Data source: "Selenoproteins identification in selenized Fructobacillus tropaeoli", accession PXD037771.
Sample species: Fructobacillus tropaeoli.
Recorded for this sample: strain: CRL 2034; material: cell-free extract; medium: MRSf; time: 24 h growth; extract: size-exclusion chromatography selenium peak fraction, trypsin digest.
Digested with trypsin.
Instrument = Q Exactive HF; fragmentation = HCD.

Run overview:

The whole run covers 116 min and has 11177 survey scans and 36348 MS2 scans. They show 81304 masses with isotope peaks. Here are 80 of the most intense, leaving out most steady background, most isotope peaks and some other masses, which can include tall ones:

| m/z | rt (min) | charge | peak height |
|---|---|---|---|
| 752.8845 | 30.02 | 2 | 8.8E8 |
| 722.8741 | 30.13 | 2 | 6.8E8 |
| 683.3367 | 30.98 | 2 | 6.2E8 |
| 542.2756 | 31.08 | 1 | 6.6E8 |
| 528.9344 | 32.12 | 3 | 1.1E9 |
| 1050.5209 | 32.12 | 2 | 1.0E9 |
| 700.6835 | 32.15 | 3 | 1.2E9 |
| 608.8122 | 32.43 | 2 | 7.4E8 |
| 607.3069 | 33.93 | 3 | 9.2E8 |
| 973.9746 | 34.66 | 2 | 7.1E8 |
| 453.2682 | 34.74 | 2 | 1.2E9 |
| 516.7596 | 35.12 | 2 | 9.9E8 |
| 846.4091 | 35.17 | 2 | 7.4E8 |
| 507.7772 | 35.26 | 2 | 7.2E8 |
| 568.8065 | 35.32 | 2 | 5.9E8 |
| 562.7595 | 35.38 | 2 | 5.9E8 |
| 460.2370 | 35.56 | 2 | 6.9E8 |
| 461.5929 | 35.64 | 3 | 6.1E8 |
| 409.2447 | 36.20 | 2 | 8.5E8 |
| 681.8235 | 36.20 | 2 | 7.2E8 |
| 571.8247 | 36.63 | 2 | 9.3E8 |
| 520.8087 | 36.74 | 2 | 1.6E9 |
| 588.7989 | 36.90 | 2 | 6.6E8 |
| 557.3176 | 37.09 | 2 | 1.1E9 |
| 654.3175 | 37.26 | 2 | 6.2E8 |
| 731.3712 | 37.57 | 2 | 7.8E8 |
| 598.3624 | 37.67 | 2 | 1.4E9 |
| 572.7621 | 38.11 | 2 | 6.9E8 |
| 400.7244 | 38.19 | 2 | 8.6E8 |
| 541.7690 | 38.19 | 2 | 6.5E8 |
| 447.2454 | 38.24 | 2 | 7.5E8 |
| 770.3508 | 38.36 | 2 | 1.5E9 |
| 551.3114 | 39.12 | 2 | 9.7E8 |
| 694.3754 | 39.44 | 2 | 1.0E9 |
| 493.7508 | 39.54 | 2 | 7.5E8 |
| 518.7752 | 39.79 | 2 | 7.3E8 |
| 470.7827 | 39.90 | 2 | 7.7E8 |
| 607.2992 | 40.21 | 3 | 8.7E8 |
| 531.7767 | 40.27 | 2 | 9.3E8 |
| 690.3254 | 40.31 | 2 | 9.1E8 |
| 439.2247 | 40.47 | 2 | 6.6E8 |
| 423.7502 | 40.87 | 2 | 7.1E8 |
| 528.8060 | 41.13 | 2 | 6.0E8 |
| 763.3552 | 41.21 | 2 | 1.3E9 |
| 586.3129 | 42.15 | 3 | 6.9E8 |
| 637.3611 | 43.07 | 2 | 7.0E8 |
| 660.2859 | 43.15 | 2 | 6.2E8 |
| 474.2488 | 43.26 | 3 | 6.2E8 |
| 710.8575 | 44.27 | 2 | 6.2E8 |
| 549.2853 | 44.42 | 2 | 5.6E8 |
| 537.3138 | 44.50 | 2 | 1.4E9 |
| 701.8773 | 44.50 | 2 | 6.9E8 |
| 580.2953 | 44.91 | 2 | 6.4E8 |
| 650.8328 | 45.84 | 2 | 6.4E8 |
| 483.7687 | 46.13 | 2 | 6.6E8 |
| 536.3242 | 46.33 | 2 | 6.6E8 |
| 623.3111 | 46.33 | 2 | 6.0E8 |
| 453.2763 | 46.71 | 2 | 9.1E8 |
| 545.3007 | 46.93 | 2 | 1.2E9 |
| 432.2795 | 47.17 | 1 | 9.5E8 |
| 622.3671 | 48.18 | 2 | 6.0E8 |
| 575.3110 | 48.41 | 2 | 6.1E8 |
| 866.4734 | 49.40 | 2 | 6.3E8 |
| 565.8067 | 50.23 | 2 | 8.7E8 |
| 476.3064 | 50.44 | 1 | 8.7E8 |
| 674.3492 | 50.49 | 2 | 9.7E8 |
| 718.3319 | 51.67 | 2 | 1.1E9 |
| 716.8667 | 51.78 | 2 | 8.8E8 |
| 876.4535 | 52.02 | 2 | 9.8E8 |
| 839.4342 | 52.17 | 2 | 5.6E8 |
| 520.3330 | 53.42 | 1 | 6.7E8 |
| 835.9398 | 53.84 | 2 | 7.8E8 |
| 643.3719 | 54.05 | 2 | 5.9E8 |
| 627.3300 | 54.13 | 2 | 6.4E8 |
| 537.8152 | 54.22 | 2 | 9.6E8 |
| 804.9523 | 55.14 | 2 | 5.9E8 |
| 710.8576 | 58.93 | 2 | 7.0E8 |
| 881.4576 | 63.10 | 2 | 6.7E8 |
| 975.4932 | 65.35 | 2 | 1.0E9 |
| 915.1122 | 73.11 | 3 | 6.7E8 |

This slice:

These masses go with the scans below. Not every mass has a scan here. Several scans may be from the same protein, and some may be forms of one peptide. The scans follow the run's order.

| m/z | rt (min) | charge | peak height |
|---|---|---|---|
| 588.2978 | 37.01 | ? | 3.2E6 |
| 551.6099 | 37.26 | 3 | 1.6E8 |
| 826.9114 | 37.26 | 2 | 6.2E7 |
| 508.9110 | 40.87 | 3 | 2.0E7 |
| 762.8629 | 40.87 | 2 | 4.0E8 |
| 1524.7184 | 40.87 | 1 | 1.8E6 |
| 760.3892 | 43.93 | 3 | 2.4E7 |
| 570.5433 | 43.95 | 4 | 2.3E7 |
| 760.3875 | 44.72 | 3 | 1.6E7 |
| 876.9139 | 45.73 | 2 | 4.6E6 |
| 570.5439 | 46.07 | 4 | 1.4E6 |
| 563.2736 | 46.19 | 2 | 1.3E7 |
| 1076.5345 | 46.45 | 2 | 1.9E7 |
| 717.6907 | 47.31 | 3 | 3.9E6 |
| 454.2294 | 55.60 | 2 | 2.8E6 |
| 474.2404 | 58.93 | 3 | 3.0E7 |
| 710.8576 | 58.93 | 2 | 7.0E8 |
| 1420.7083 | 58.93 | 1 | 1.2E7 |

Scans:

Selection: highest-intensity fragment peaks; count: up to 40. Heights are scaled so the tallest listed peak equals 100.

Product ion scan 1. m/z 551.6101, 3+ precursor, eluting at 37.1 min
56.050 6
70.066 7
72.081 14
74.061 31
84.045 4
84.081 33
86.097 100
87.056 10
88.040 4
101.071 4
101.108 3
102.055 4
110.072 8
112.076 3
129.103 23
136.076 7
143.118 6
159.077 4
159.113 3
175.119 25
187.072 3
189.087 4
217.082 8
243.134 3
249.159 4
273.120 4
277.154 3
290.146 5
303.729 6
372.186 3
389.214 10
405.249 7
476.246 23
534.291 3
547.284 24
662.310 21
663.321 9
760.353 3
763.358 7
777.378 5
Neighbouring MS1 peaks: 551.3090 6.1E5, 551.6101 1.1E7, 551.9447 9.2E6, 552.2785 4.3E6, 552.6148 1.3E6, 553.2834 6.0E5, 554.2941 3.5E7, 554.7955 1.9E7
Annotation:
- 175.119: y1
- 290.146: y2
- 389.214: y3
- 476.246: y4
- 547.284: y5
- 662.310: y6
- 763.358: y7
- 405.249: b3
- 534.291: b4
- 777.378: b6
- 273.120: y2-NH3
- 372.186: y3-NH3
- 760.353: b6-NH3
- 101.108: a1
- 159.077: int AS
- 187.072: int DA
- 189.087: int TD-CO
- 217.082: int TD
- 243.134: int IE
- 249.159: int YI-CO
- 277.154: int YI
- 72.081: imm(V)
- 74.061: imm(T)
- 84.045: imm(E-H2O)
- 84.081: imm(K-NH3)
- 86.097: imm(L/I)
- 87.056: imm(N)
- 88.040: imm(D)
- 102.055: imm(E)
- 136.076: imm(Y)
Peptide call: KYIEENLTDASVDR
Estimated confidence: almost certain, 99%
Alternatives: none found

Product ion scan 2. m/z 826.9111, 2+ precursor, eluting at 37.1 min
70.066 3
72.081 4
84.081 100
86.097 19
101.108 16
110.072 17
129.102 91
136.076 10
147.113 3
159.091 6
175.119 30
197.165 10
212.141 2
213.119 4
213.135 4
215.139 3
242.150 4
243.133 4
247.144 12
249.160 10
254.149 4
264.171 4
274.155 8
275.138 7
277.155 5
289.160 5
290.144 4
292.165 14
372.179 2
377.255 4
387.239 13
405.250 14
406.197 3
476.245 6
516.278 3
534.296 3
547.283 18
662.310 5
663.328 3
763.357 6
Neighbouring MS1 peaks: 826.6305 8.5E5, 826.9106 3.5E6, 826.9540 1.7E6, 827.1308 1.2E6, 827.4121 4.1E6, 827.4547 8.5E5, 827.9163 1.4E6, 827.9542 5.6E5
The same neutral mass as scan 1, at another charge and at about the same time. Recurring here: scan 1's b3, b4, y1, y2, y4, y5, y6 and y7.
Annotation:
- 175.119: y1
- 290.144: y2
- 476.245: y4
- 547.283: y5
- 662.310: y6
- 763.357: y7
- 292.165: b2
- 405.250: b3
- 534.296: b4
- 663.328: b5
- 274.155: b2-H2O
- 275.138: b2-NH3
- 387.239: b3-H2O
- 516.278: b4-H2O
- 101.108: a1
- 264.171: a2
- 377.255: a3
- 372.179: int IEE
- 406.197: int YIE
- 72.081: imm(V)
- 84.081: imm(K-NH3)
- 86.097: imm(L/I)
- 136.076: imm(Y)
Peptide call: KYIEENLTDASVDR
Estimated confidence: almost certain, 99%
Alternatives: none found

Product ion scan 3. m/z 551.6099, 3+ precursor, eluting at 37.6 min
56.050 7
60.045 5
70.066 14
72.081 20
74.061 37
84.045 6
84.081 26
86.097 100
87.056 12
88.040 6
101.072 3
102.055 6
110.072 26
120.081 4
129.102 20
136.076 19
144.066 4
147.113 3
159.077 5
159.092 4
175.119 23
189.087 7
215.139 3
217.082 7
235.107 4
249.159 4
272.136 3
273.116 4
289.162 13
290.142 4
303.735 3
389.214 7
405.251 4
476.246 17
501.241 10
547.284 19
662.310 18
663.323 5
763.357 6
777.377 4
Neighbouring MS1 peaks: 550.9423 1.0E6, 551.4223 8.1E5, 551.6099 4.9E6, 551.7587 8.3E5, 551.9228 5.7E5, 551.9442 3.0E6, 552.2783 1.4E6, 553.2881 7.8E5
Same neutral mass as scan 2, at another charge. Recurring here: that scan's b3, y1, y4, y5, y6 and y7.
Annotation:
- 175.119: y1
- 389.214: y3
- 476.246: y4
- 547.284: y5
- 662.310: y6
- 763.357: y7
- 405.251: b3
- 777.377: b6
- 272.136: y2-H2O
- 273.116: y2-NH3
- 159.077: int AS
- 189.087: int TD-CO
- 215.139: int LT
- 217.082: int TD
- 60.045: imm(S)
- 72.081: imm(V)
- 74.061: imm(T)
- 84.045: imm(E-H2O)
- 84.081: imm(K-NH3)
- 86.097: imm(L/I)
- 87.056: imm(N)
- 88.040: imm(D)
- 102.055: imm(E)
- 136.076: imm(Y)
Peptide call: KYIEENLTDASVDR
Estimated confidence: almost certain, 99%
Alternatives: none found

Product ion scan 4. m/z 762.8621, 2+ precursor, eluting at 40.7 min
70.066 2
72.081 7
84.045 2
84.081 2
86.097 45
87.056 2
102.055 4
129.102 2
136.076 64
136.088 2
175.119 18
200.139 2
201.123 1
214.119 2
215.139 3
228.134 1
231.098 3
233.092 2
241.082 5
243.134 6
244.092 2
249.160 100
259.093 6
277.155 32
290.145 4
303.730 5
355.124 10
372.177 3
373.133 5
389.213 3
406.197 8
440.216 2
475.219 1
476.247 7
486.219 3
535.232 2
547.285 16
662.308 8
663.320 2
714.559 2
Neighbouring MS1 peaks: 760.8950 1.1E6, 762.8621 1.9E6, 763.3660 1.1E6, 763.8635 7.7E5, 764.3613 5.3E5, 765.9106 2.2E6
Compared with scan 2, the neutral mass is about 128.10 Da lighter. The peaks in common include that scan's y1, y2, y4, y5 and y6. Moved by the same mass: that scan's b3 to 277.155 (b2 here), b4 to 406.197 (b3 here).
Annotation:
- 175.119: y1
- 290.145: y2
- 389.213: y3
- 476.247: y4
- 547.285: y5
- 662.308: y6
- 277.155: b2
- 406.197: b3
- 249.160: a2
- 200.139: int NL-CO
- 215.139: int LT
- 228.134: int NL
- 231.098: int EE-CO
- 241.082: int EE-H2O
- 243.134: int IE
- 244.092: int EN
- 259.093: int EE
- 355.124: int EEN-H2O
- 372.177: int IEE
- 373.133: int EEN
- 486.219: int IEEN
- 72.081: imm(V)
- 84.045: imm(E-H2O)
- 86.097: imm(L/I)
- 87.056: imm(N)
- 102.055: imm(E)
- 136.076: imm(Y)
Peptide call: YIEENLTDASVDR
Estimated confidence: almost certain, 99%
Alternatives: none found

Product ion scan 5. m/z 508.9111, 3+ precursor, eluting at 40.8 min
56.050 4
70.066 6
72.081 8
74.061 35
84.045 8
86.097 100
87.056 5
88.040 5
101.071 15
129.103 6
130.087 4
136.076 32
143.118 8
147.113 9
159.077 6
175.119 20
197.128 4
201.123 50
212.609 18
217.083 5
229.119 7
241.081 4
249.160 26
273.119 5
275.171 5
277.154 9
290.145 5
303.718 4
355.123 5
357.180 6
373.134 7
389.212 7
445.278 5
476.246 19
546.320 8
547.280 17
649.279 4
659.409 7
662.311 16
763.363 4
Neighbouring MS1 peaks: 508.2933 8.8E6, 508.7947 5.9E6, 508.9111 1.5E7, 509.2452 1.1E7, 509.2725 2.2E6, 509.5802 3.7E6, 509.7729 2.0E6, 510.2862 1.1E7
Same neutral mass as scan 4, at another charge and at about the same time. The peaks in common include that scan's b2, y1, y2, y3, y4, y5 and y6.
Annotation:
- 175.119: y1
- 290.145: y2
- 389.212: y3
- 476.246: y4
- 547.280: y5
- 662.311: y6
- 763.363: y7
- 277.154: b2
- 649.279: b5
- 273.119: y2-NH3
- 249.160: a2
- 159.077: int AS
- 217.083: int TD
- 355.123: int EEN-H2O
- 373.134: int EEN
- 72.081: imm(V)
- 74.061: imm(T)
- 84.045: imm(E-H2O)
- 86.097: imm(L/I)
- 87.056: imm(N)
- 88.040: imm(D)
- 136.076: imm(Y)
Peptide call: YIEENLTDASVDR
Estimated confidence: almost certain, 99%
Alternatives: none found

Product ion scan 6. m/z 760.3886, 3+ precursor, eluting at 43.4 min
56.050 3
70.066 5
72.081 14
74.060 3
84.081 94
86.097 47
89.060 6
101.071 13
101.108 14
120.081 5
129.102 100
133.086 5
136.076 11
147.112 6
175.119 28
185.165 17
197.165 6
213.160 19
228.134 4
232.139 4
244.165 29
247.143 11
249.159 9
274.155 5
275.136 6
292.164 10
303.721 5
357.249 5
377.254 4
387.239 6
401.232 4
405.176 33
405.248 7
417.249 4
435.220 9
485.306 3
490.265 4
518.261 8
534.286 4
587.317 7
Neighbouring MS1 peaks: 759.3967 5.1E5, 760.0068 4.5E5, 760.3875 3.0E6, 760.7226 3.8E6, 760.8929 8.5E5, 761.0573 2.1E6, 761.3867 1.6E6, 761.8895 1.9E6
Against scan 1, the neutral mass is about 626.34 Da heavier. Recurring here: scan 1's b3, b4 and y1.
Annotation:
- 175.119: y1
- 417.249: y3
- 401.232: y6^2
- 587.317: y10^2
- 292.164: b2
- 405.248: b3
- 534.286: b4
- 274.155: b2-H2O
- 275.136: b2-NH3
- 387.239: b3-H2O
- 101.108: a1
- 377.254: a3
- 72.081: imm(V)
- 74.060: imm(T)
- 84.081: imm(K-NH3)
- 86.097: imm(L/I)
- 136.076: imm(Y)
Peptide call: KYIEENLTDASVDRVEIER
Estimated confidence: highly likely, 90%
Alternatives: none found

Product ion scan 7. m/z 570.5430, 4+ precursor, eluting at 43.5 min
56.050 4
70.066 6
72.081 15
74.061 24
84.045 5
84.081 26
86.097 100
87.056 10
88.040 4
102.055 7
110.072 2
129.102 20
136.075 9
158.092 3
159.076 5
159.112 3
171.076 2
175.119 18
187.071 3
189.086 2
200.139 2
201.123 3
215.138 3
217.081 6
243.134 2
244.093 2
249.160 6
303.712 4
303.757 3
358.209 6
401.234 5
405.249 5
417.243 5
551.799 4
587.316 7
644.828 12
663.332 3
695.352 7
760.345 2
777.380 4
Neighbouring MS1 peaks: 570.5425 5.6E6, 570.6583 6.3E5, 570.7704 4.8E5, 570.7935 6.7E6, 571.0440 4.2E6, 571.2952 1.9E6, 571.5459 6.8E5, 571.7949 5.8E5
The same neutral mass as scan 6, at another charge and at about the same time. The peaks in common include that scan's b3, y1, y3, y6^2 and y10^2.
Annotation:
- 175.119: y1
- 417.243: y3
- 401.234: y6^2
- 551.799: y9^2
- 587.316: y10^2
- 644.828: y11^2
- 695.352: y12^2
- 405.249: b3
- 663.332: b5
- 777.380: b6
- 158.092: y1-NH3
- 760.345: b6-NH3
- 159.076: int AS
- 187.071: int DA
- 189.086: int TD-CO
- 215.138: int LT
- 217.081: int TD
- 243.134: int IE
- 244.093: int EN
- 72.081: imm(V)
- 74.061: imm(T)
- 84.045: imm(E-H2O)
- 84.081: imm(K-NH3)
- 86.097: imm(L/I)
- 87.056: imm(N)
- 88.040: imm(D)
- 102.055: imm(E)
- 136.075: imm(Y)
Peptide call: KYIEENLTDASVDRVEIER
Estimated confidence: almost certain, 99%
Alternatives: none found

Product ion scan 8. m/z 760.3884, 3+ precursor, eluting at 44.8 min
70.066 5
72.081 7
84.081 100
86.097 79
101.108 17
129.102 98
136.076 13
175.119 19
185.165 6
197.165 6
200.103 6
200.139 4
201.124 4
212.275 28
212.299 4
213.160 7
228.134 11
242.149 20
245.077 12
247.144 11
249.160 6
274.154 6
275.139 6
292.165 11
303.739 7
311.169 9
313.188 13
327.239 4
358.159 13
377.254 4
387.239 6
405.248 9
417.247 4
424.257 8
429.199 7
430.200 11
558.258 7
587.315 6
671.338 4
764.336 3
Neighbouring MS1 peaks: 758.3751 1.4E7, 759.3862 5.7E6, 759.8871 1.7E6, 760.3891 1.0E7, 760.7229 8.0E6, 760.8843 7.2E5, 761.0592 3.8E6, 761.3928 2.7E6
Same neutral mass as scan 7, at another charge. Recurring here: that scan's b3, y1, y3 and y10^2.
Annotation:
- 175.119: y1
- 417.247: y3
- 587.315: y10^2
- 292.165: b2
- 405.248: b3
- 274.154: b2-H2O
- 275.139: b2-NH3
- 387.239: b3-H2O
- 101.108: a1
- 377.254: a3
- 72.081: imm(V)
- 84.081: imm(K-NH3)
- 86.097: imm(L/I)
- 136.076: imm(Y)
Peptide call: KYIEENLTDASVDRVEIER
Estimated confidence: highly likely, 90%
Alternatives: none found

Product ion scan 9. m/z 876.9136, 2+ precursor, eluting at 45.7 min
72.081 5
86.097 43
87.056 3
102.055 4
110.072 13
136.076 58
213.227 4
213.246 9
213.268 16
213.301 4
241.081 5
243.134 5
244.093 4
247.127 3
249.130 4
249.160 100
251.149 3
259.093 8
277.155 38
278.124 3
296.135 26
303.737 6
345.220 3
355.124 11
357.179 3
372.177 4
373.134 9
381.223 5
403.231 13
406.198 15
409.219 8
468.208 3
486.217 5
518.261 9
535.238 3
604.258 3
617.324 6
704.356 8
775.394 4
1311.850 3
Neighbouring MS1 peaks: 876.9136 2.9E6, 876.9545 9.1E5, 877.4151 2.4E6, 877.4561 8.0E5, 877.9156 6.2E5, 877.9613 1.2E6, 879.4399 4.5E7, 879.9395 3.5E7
Relative to scan 5, this peptide measures about 228.10 Da heavier. Shared peaks include that scan's b2. Moved by the same mass: that scan's y1 to 403.231 (y3 here), y3 to 617.324 (y5 here), y4 to 704.356 (y6 here), y5 to 775.394 (y7 here).
Annotation:
- 247.127: y2
- 403.231: y3
- 518.261: y4
- 617.324: y5
- 704.356: y6
- 775.394: y7
- 277.155: b2
- 406.198: b3
- 535.238: b4
- 249.160: a2
- 241.081: int EE-H2O
- 243.134: int IE
- 244.093: int EN
- 259.093: int EE
- 355.124: int EEN-H2O
- 357.179: int ENL
- 372.177: int IEE
- 373.134: int EEN
- 486.217: int IEEN
- 72.081: imm(V)
- 86.097: imm(L/I)
- 87.056: imm(N)
- 102.055: imm(E)
- 136.076: imm(Y)
Peptide call: YIEENLTDASVDRVE
Estimated confidence: highly likely, 90%
Alternatives: none found

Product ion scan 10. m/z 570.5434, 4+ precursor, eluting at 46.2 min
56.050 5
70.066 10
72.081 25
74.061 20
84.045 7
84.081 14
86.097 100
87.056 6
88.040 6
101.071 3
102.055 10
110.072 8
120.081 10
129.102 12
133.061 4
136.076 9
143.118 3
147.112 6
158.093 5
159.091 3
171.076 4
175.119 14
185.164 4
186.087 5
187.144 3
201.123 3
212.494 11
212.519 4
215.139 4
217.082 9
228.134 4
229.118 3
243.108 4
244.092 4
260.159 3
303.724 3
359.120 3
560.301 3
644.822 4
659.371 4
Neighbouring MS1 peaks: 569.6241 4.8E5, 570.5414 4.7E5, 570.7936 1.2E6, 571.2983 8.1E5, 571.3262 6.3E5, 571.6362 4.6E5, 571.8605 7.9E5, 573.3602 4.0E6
Annotation: nothing assigned
Peptide call: unknown

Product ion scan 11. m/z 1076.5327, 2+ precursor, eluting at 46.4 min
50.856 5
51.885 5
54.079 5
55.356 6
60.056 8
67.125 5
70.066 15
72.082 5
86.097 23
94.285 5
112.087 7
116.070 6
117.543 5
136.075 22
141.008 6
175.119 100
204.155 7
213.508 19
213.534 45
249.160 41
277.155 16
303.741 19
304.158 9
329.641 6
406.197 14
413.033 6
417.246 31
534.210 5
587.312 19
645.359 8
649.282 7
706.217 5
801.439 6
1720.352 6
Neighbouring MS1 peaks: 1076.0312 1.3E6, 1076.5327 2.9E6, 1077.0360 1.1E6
Annotation:
- 175.119: y1
- 304.158: y2
- 417.246: y3
- 645.359: y5
- 587.312: y10^2
- 277.155: b2
- 406.197: b3
- 649.282: b5
- 249.160: a2
- 72.082: imm(V)
- 86.097: imm(L/I)
- 112.087: imm(R-NH3)
- 136.075: imm(Y)
Peptide call: YIEENLTDASVDRVEIER as its M+1 isotope
Estimated confidence: highly likely, 90%
Alternatives: none found

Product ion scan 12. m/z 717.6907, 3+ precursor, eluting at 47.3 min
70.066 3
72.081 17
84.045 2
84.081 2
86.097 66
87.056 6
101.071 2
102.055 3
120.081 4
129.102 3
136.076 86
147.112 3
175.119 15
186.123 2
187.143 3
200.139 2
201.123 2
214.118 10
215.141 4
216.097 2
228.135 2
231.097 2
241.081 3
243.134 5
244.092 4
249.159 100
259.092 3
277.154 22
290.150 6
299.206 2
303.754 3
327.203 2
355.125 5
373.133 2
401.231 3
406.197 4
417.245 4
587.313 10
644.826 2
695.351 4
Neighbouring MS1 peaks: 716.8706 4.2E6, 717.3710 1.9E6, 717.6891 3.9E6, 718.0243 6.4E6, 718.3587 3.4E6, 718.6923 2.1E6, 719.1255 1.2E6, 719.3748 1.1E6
Against scan 7, the neutral mass is about 128.09 Da lighter. Shared peaks include that scan's y1, y3, y6^2, y10^2, y11^2 and y12^2. Moved by the same mass: that scan's b3 to 277.154 (b2 here).
Annotation:
- 175.119: y1
- 417.245: y3
- 401.231: y6^2
- 587.313: y10^2
- 644.826: y11^2
- 695.351: y12^2
- 277.154: b2
- 406.197: b3
- 249.159: a2
- 200.139: int NL-CO
- 216.097: int EN-CO
- 228.135: int NL
- 231.097: int EE-CO
- 241.081: int EE-H2O
- 243.134: int IE
- 244.092: int EN
- 259.092: int EE
- 355.125: int EEN-H2O
- 373.133: int EEN
- 72.081: imm(V)
- 84.045: imm(E-H2O)
- 86.097: imm(L/I)
- 87.056: imm(N)
- 102.055: imm(E)
- 136.076: imm(Y)
Peptide call: YIEENLTDASVDRVEIER
Estimated confidence: highly likely, 90%
Alternatives: none found

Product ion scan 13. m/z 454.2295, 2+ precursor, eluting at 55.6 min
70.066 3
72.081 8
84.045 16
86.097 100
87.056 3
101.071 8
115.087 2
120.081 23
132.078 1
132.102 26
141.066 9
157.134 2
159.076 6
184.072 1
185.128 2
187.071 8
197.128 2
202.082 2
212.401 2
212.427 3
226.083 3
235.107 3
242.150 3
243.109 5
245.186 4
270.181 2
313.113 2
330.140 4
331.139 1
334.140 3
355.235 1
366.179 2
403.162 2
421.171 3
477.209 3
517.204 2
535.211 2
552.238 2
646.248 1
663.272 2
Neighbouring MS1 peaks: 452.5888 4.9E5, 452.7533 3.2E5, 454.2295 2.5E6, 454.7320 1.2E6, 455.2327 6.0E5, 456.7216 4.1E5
Annotation:
- 132.102: y1
- 245.186: y2
- 187.071: b2
- 334.140: b3
- 421.171: b4
- 535.211: b5
- 663.272: b6
- 355.235: y3-H2O
- 403.162: b4-H2O
- 517.204: b5-H2O
- 646.248: b6-NH3
- 159.076: a2
- 184.072: int SN-H2O
- 202.082: int SN
- 235.107: int FS
- 242.150: int QL
- 243.109: int NQ
- 330.140: int SNQ
- 477.209: int FSNQ
- 84.045: imm(Q-NH3)
- 86.097: imm(L/I)
- 87.056: imm(N)
- 101.071: imm(Q)
- 120.081: imm(F)
Peptide call: ADFSNQLL
Estimated confidence: almost certain, 99%
Alternatives: none found

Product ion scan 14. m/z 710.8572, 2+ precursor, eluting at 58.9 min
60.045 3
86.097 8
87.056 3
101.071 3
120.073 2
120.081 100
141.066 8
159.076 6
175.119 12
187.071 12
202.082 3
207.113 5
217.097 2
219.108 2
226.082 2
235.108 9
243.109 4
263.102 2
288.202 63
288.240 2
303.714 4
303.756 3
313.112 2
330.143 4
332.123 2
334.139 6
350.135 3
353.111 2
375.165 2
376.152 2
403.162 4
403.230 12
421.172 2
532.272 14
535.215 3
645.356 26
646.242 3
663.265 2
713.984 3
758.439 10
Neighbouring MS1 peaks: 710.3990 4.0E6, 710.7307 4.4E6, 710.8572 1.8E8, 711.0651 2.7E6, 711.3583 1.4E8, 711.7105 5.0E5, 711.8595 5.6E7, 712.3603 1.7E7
Relative to scan 13, this peptide measures about 513.26 Da heavier. Shared peaks include scan 13's b2, b3, b4 and b5. Moved by the same mass: scan 13's y1 to 645.356 (y5 here), y2 to 758.439 (y6 here).
Annotation:
- 175.119: y1
- 288.202: y2
- 403.230: y3
- 532.272: y4
- 645.356: y5
- 758.439: y6
- 187.071: b2
- 334.139: b3
- 421.172: b4
- 535.215: b5
- 403.162: b4-H2O
- 646.242: b6-NH3
- 159.076: a2
- 202.082: int SN
- 207.113: int FS-CO
- 217.097: int FS-H2O
- 235.108: int FS
- 243.109: int NQ
- 263.102: int DF
- 330.143: int SNQ
- 332.123: int DFS-H2O
- 350.135: int DFS
- 60.045: imm(S)
- 86.097: imm(L/I)
- 87.056: imm(N)
- 101.071: imm(Q)
- 120.081: imm(F)
Peptide call: ADFSNQLLEDLR
Estimated confidence: almost certain, 99%
Alternatives: none found

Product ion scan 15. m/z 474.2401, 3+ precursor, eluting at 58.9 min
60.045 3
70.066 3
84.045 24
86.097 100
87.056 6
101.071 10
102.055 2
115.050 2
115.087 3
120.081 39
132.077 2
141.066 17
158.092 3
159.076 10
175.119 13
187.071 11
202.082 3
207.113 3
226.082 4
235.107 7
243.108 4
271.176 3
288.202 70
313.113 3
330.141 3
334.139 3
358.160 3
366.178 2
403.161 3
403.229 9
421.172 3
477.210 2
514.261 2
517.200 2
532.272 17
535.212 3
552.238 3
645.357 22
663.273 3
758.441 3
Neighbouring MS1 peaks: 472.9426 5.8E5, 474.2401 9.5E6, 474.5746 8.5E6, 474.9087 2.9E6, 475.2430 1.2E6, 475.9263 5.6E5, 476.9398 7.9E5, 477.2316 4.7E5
The same neutral mass as scan 14, at another charge and at about the same time. Shared peaks include that scan's b4, b5, y1, y2, y3, y4, y5 and y6.
Annotation:
- 175.119: y1
- 288.202: y2
- 403.229: y3
- 532.272: y4
- 645.357: y5
- 758.441: y6
- 187.071: b2
- 334.139: b3
- 421.172: b4
- 535.212: b5
- 663.273: b6
- 158.092: y1-NH3
- 271.176: y2-NH3
- 514.261: y4-H2O
- 403.161: b4-H2O
- 517.200: b5-H2O
- 159.076: a2
- 202.082: int SN
- 207.113: int FS-CO
- 235.107: int FS
- 243.108: int NQ
- 330.141: int SNQ
- 358.160: int LED
- 477.210: int FSNQ
- 60.045: imm(S)
- 84.045: imm(E-H2O)
- 86.097: imm(L/I)
- 87.056: imm(N)
- 101.071: imm(Q)
- 102.055: imm(E)
- 120.081: imm(F)
Peptide call: ADFSNQLLEDLR
Estimated confidence: almost certain, 99%
Alternatives: none found

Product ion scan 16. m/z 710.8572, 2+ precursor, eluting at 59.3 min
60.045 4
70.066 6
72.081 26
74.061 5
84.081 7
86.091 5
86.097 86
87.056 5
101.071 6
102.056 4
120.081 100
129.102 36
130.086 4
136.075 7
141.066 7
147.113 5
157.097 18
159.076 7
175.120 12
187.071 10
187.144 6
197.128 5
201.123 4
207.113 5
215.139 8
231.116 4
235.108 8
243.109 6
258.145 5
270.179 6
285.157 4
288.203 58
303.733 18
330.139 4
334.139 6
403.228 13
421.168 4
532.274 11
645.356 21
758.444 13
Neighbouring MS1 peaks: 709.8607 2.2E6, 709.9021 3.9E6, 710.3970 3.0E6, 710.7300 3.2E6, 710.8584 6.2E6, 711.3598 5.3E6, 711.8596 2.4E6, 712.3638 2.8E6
Same precursor as scan 14 and at about the same time. Recurring here: that scan's b3, b4, y1, y2, y3, y4, y5 and y6.
Annotation:
- 175.120: y1
- 288.203: y2
- 403.228: y3
- 532.274: y4
- 645.356: y5
- 758.444: y6
- 187.071: b2
- 334.139: b3
- 421.168: b4
- 159.076: a2
- 207.113: int FS-CO
- 235.108: int FS
- 243.109: int NQ
- 330.139: int SNQ
- 60.045: imm(S)
- 86.097: imm(L/I)
- 87.056: imm(N)
- 101.071: imm(Q)
- 102.056: imm(E)
- 120.081: imm(F)
Peptide call: ADFSNQLLEDLR
Estimated confidence: almost certain, 99%
Alternatives: none found

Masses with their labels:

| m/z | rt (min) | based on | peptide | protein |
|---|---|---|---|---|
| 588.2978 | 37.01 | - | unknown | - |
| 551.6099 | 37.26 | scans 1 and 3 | KYIEENLTDASVDR | rpsC |
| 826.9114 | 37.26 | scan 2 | KYIEENLTDASVDR | rpsC |
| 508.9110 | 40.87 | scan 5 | YIEENLTDASVDR | rpsC |
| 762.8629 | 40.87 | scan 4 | YIEENLTDASVDR | rpsC |
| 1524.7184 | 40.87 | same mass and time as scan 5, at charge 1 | YIEENLTDASVDR | rpsC |
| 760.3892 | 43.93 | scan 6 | KYIEENLTDASVDRVEIER | rpsC |
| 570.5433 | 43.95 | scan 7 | KYIEENLTDASVDRVEIER | rpsC |
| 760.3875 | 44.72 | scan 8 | KYIEENLTDASVDRVEIER | rpsC |
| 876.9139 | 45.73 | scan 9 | YIEENLTDASVDRVE | rpsC |
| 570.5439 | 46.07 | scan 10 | unknown | - |
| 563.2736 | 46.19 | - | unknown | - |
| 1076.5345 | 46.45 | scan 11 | YIEENLTDASVDRVEIER as its M+1 isotope | rpsC |
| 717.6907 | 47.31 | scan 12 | YIEENLTDASVDRVEIER | rpsC |
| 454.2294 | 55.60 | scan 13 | ADFSNQLL | rpsC |
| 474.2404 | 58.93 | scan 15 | ADFSNQLLEDLR | rpsC |
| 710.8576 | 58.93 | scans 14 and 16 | ADFSNQLLEDLR | rpsC |
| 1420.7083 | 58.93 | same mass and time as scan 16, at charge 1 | ADFSNQLLEDLR | rpsC |

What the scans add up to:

- Scans 1, 2, 3, 4, 5, 6, 7, 8, 9, 11, 12, 13, 14, 15 and 16: 7 peptides of Small ribosomal subunit protein uS3 (rpsC, A0A3F3H220). These scans cover residues 27-38 and 41-59 of its 222 residues.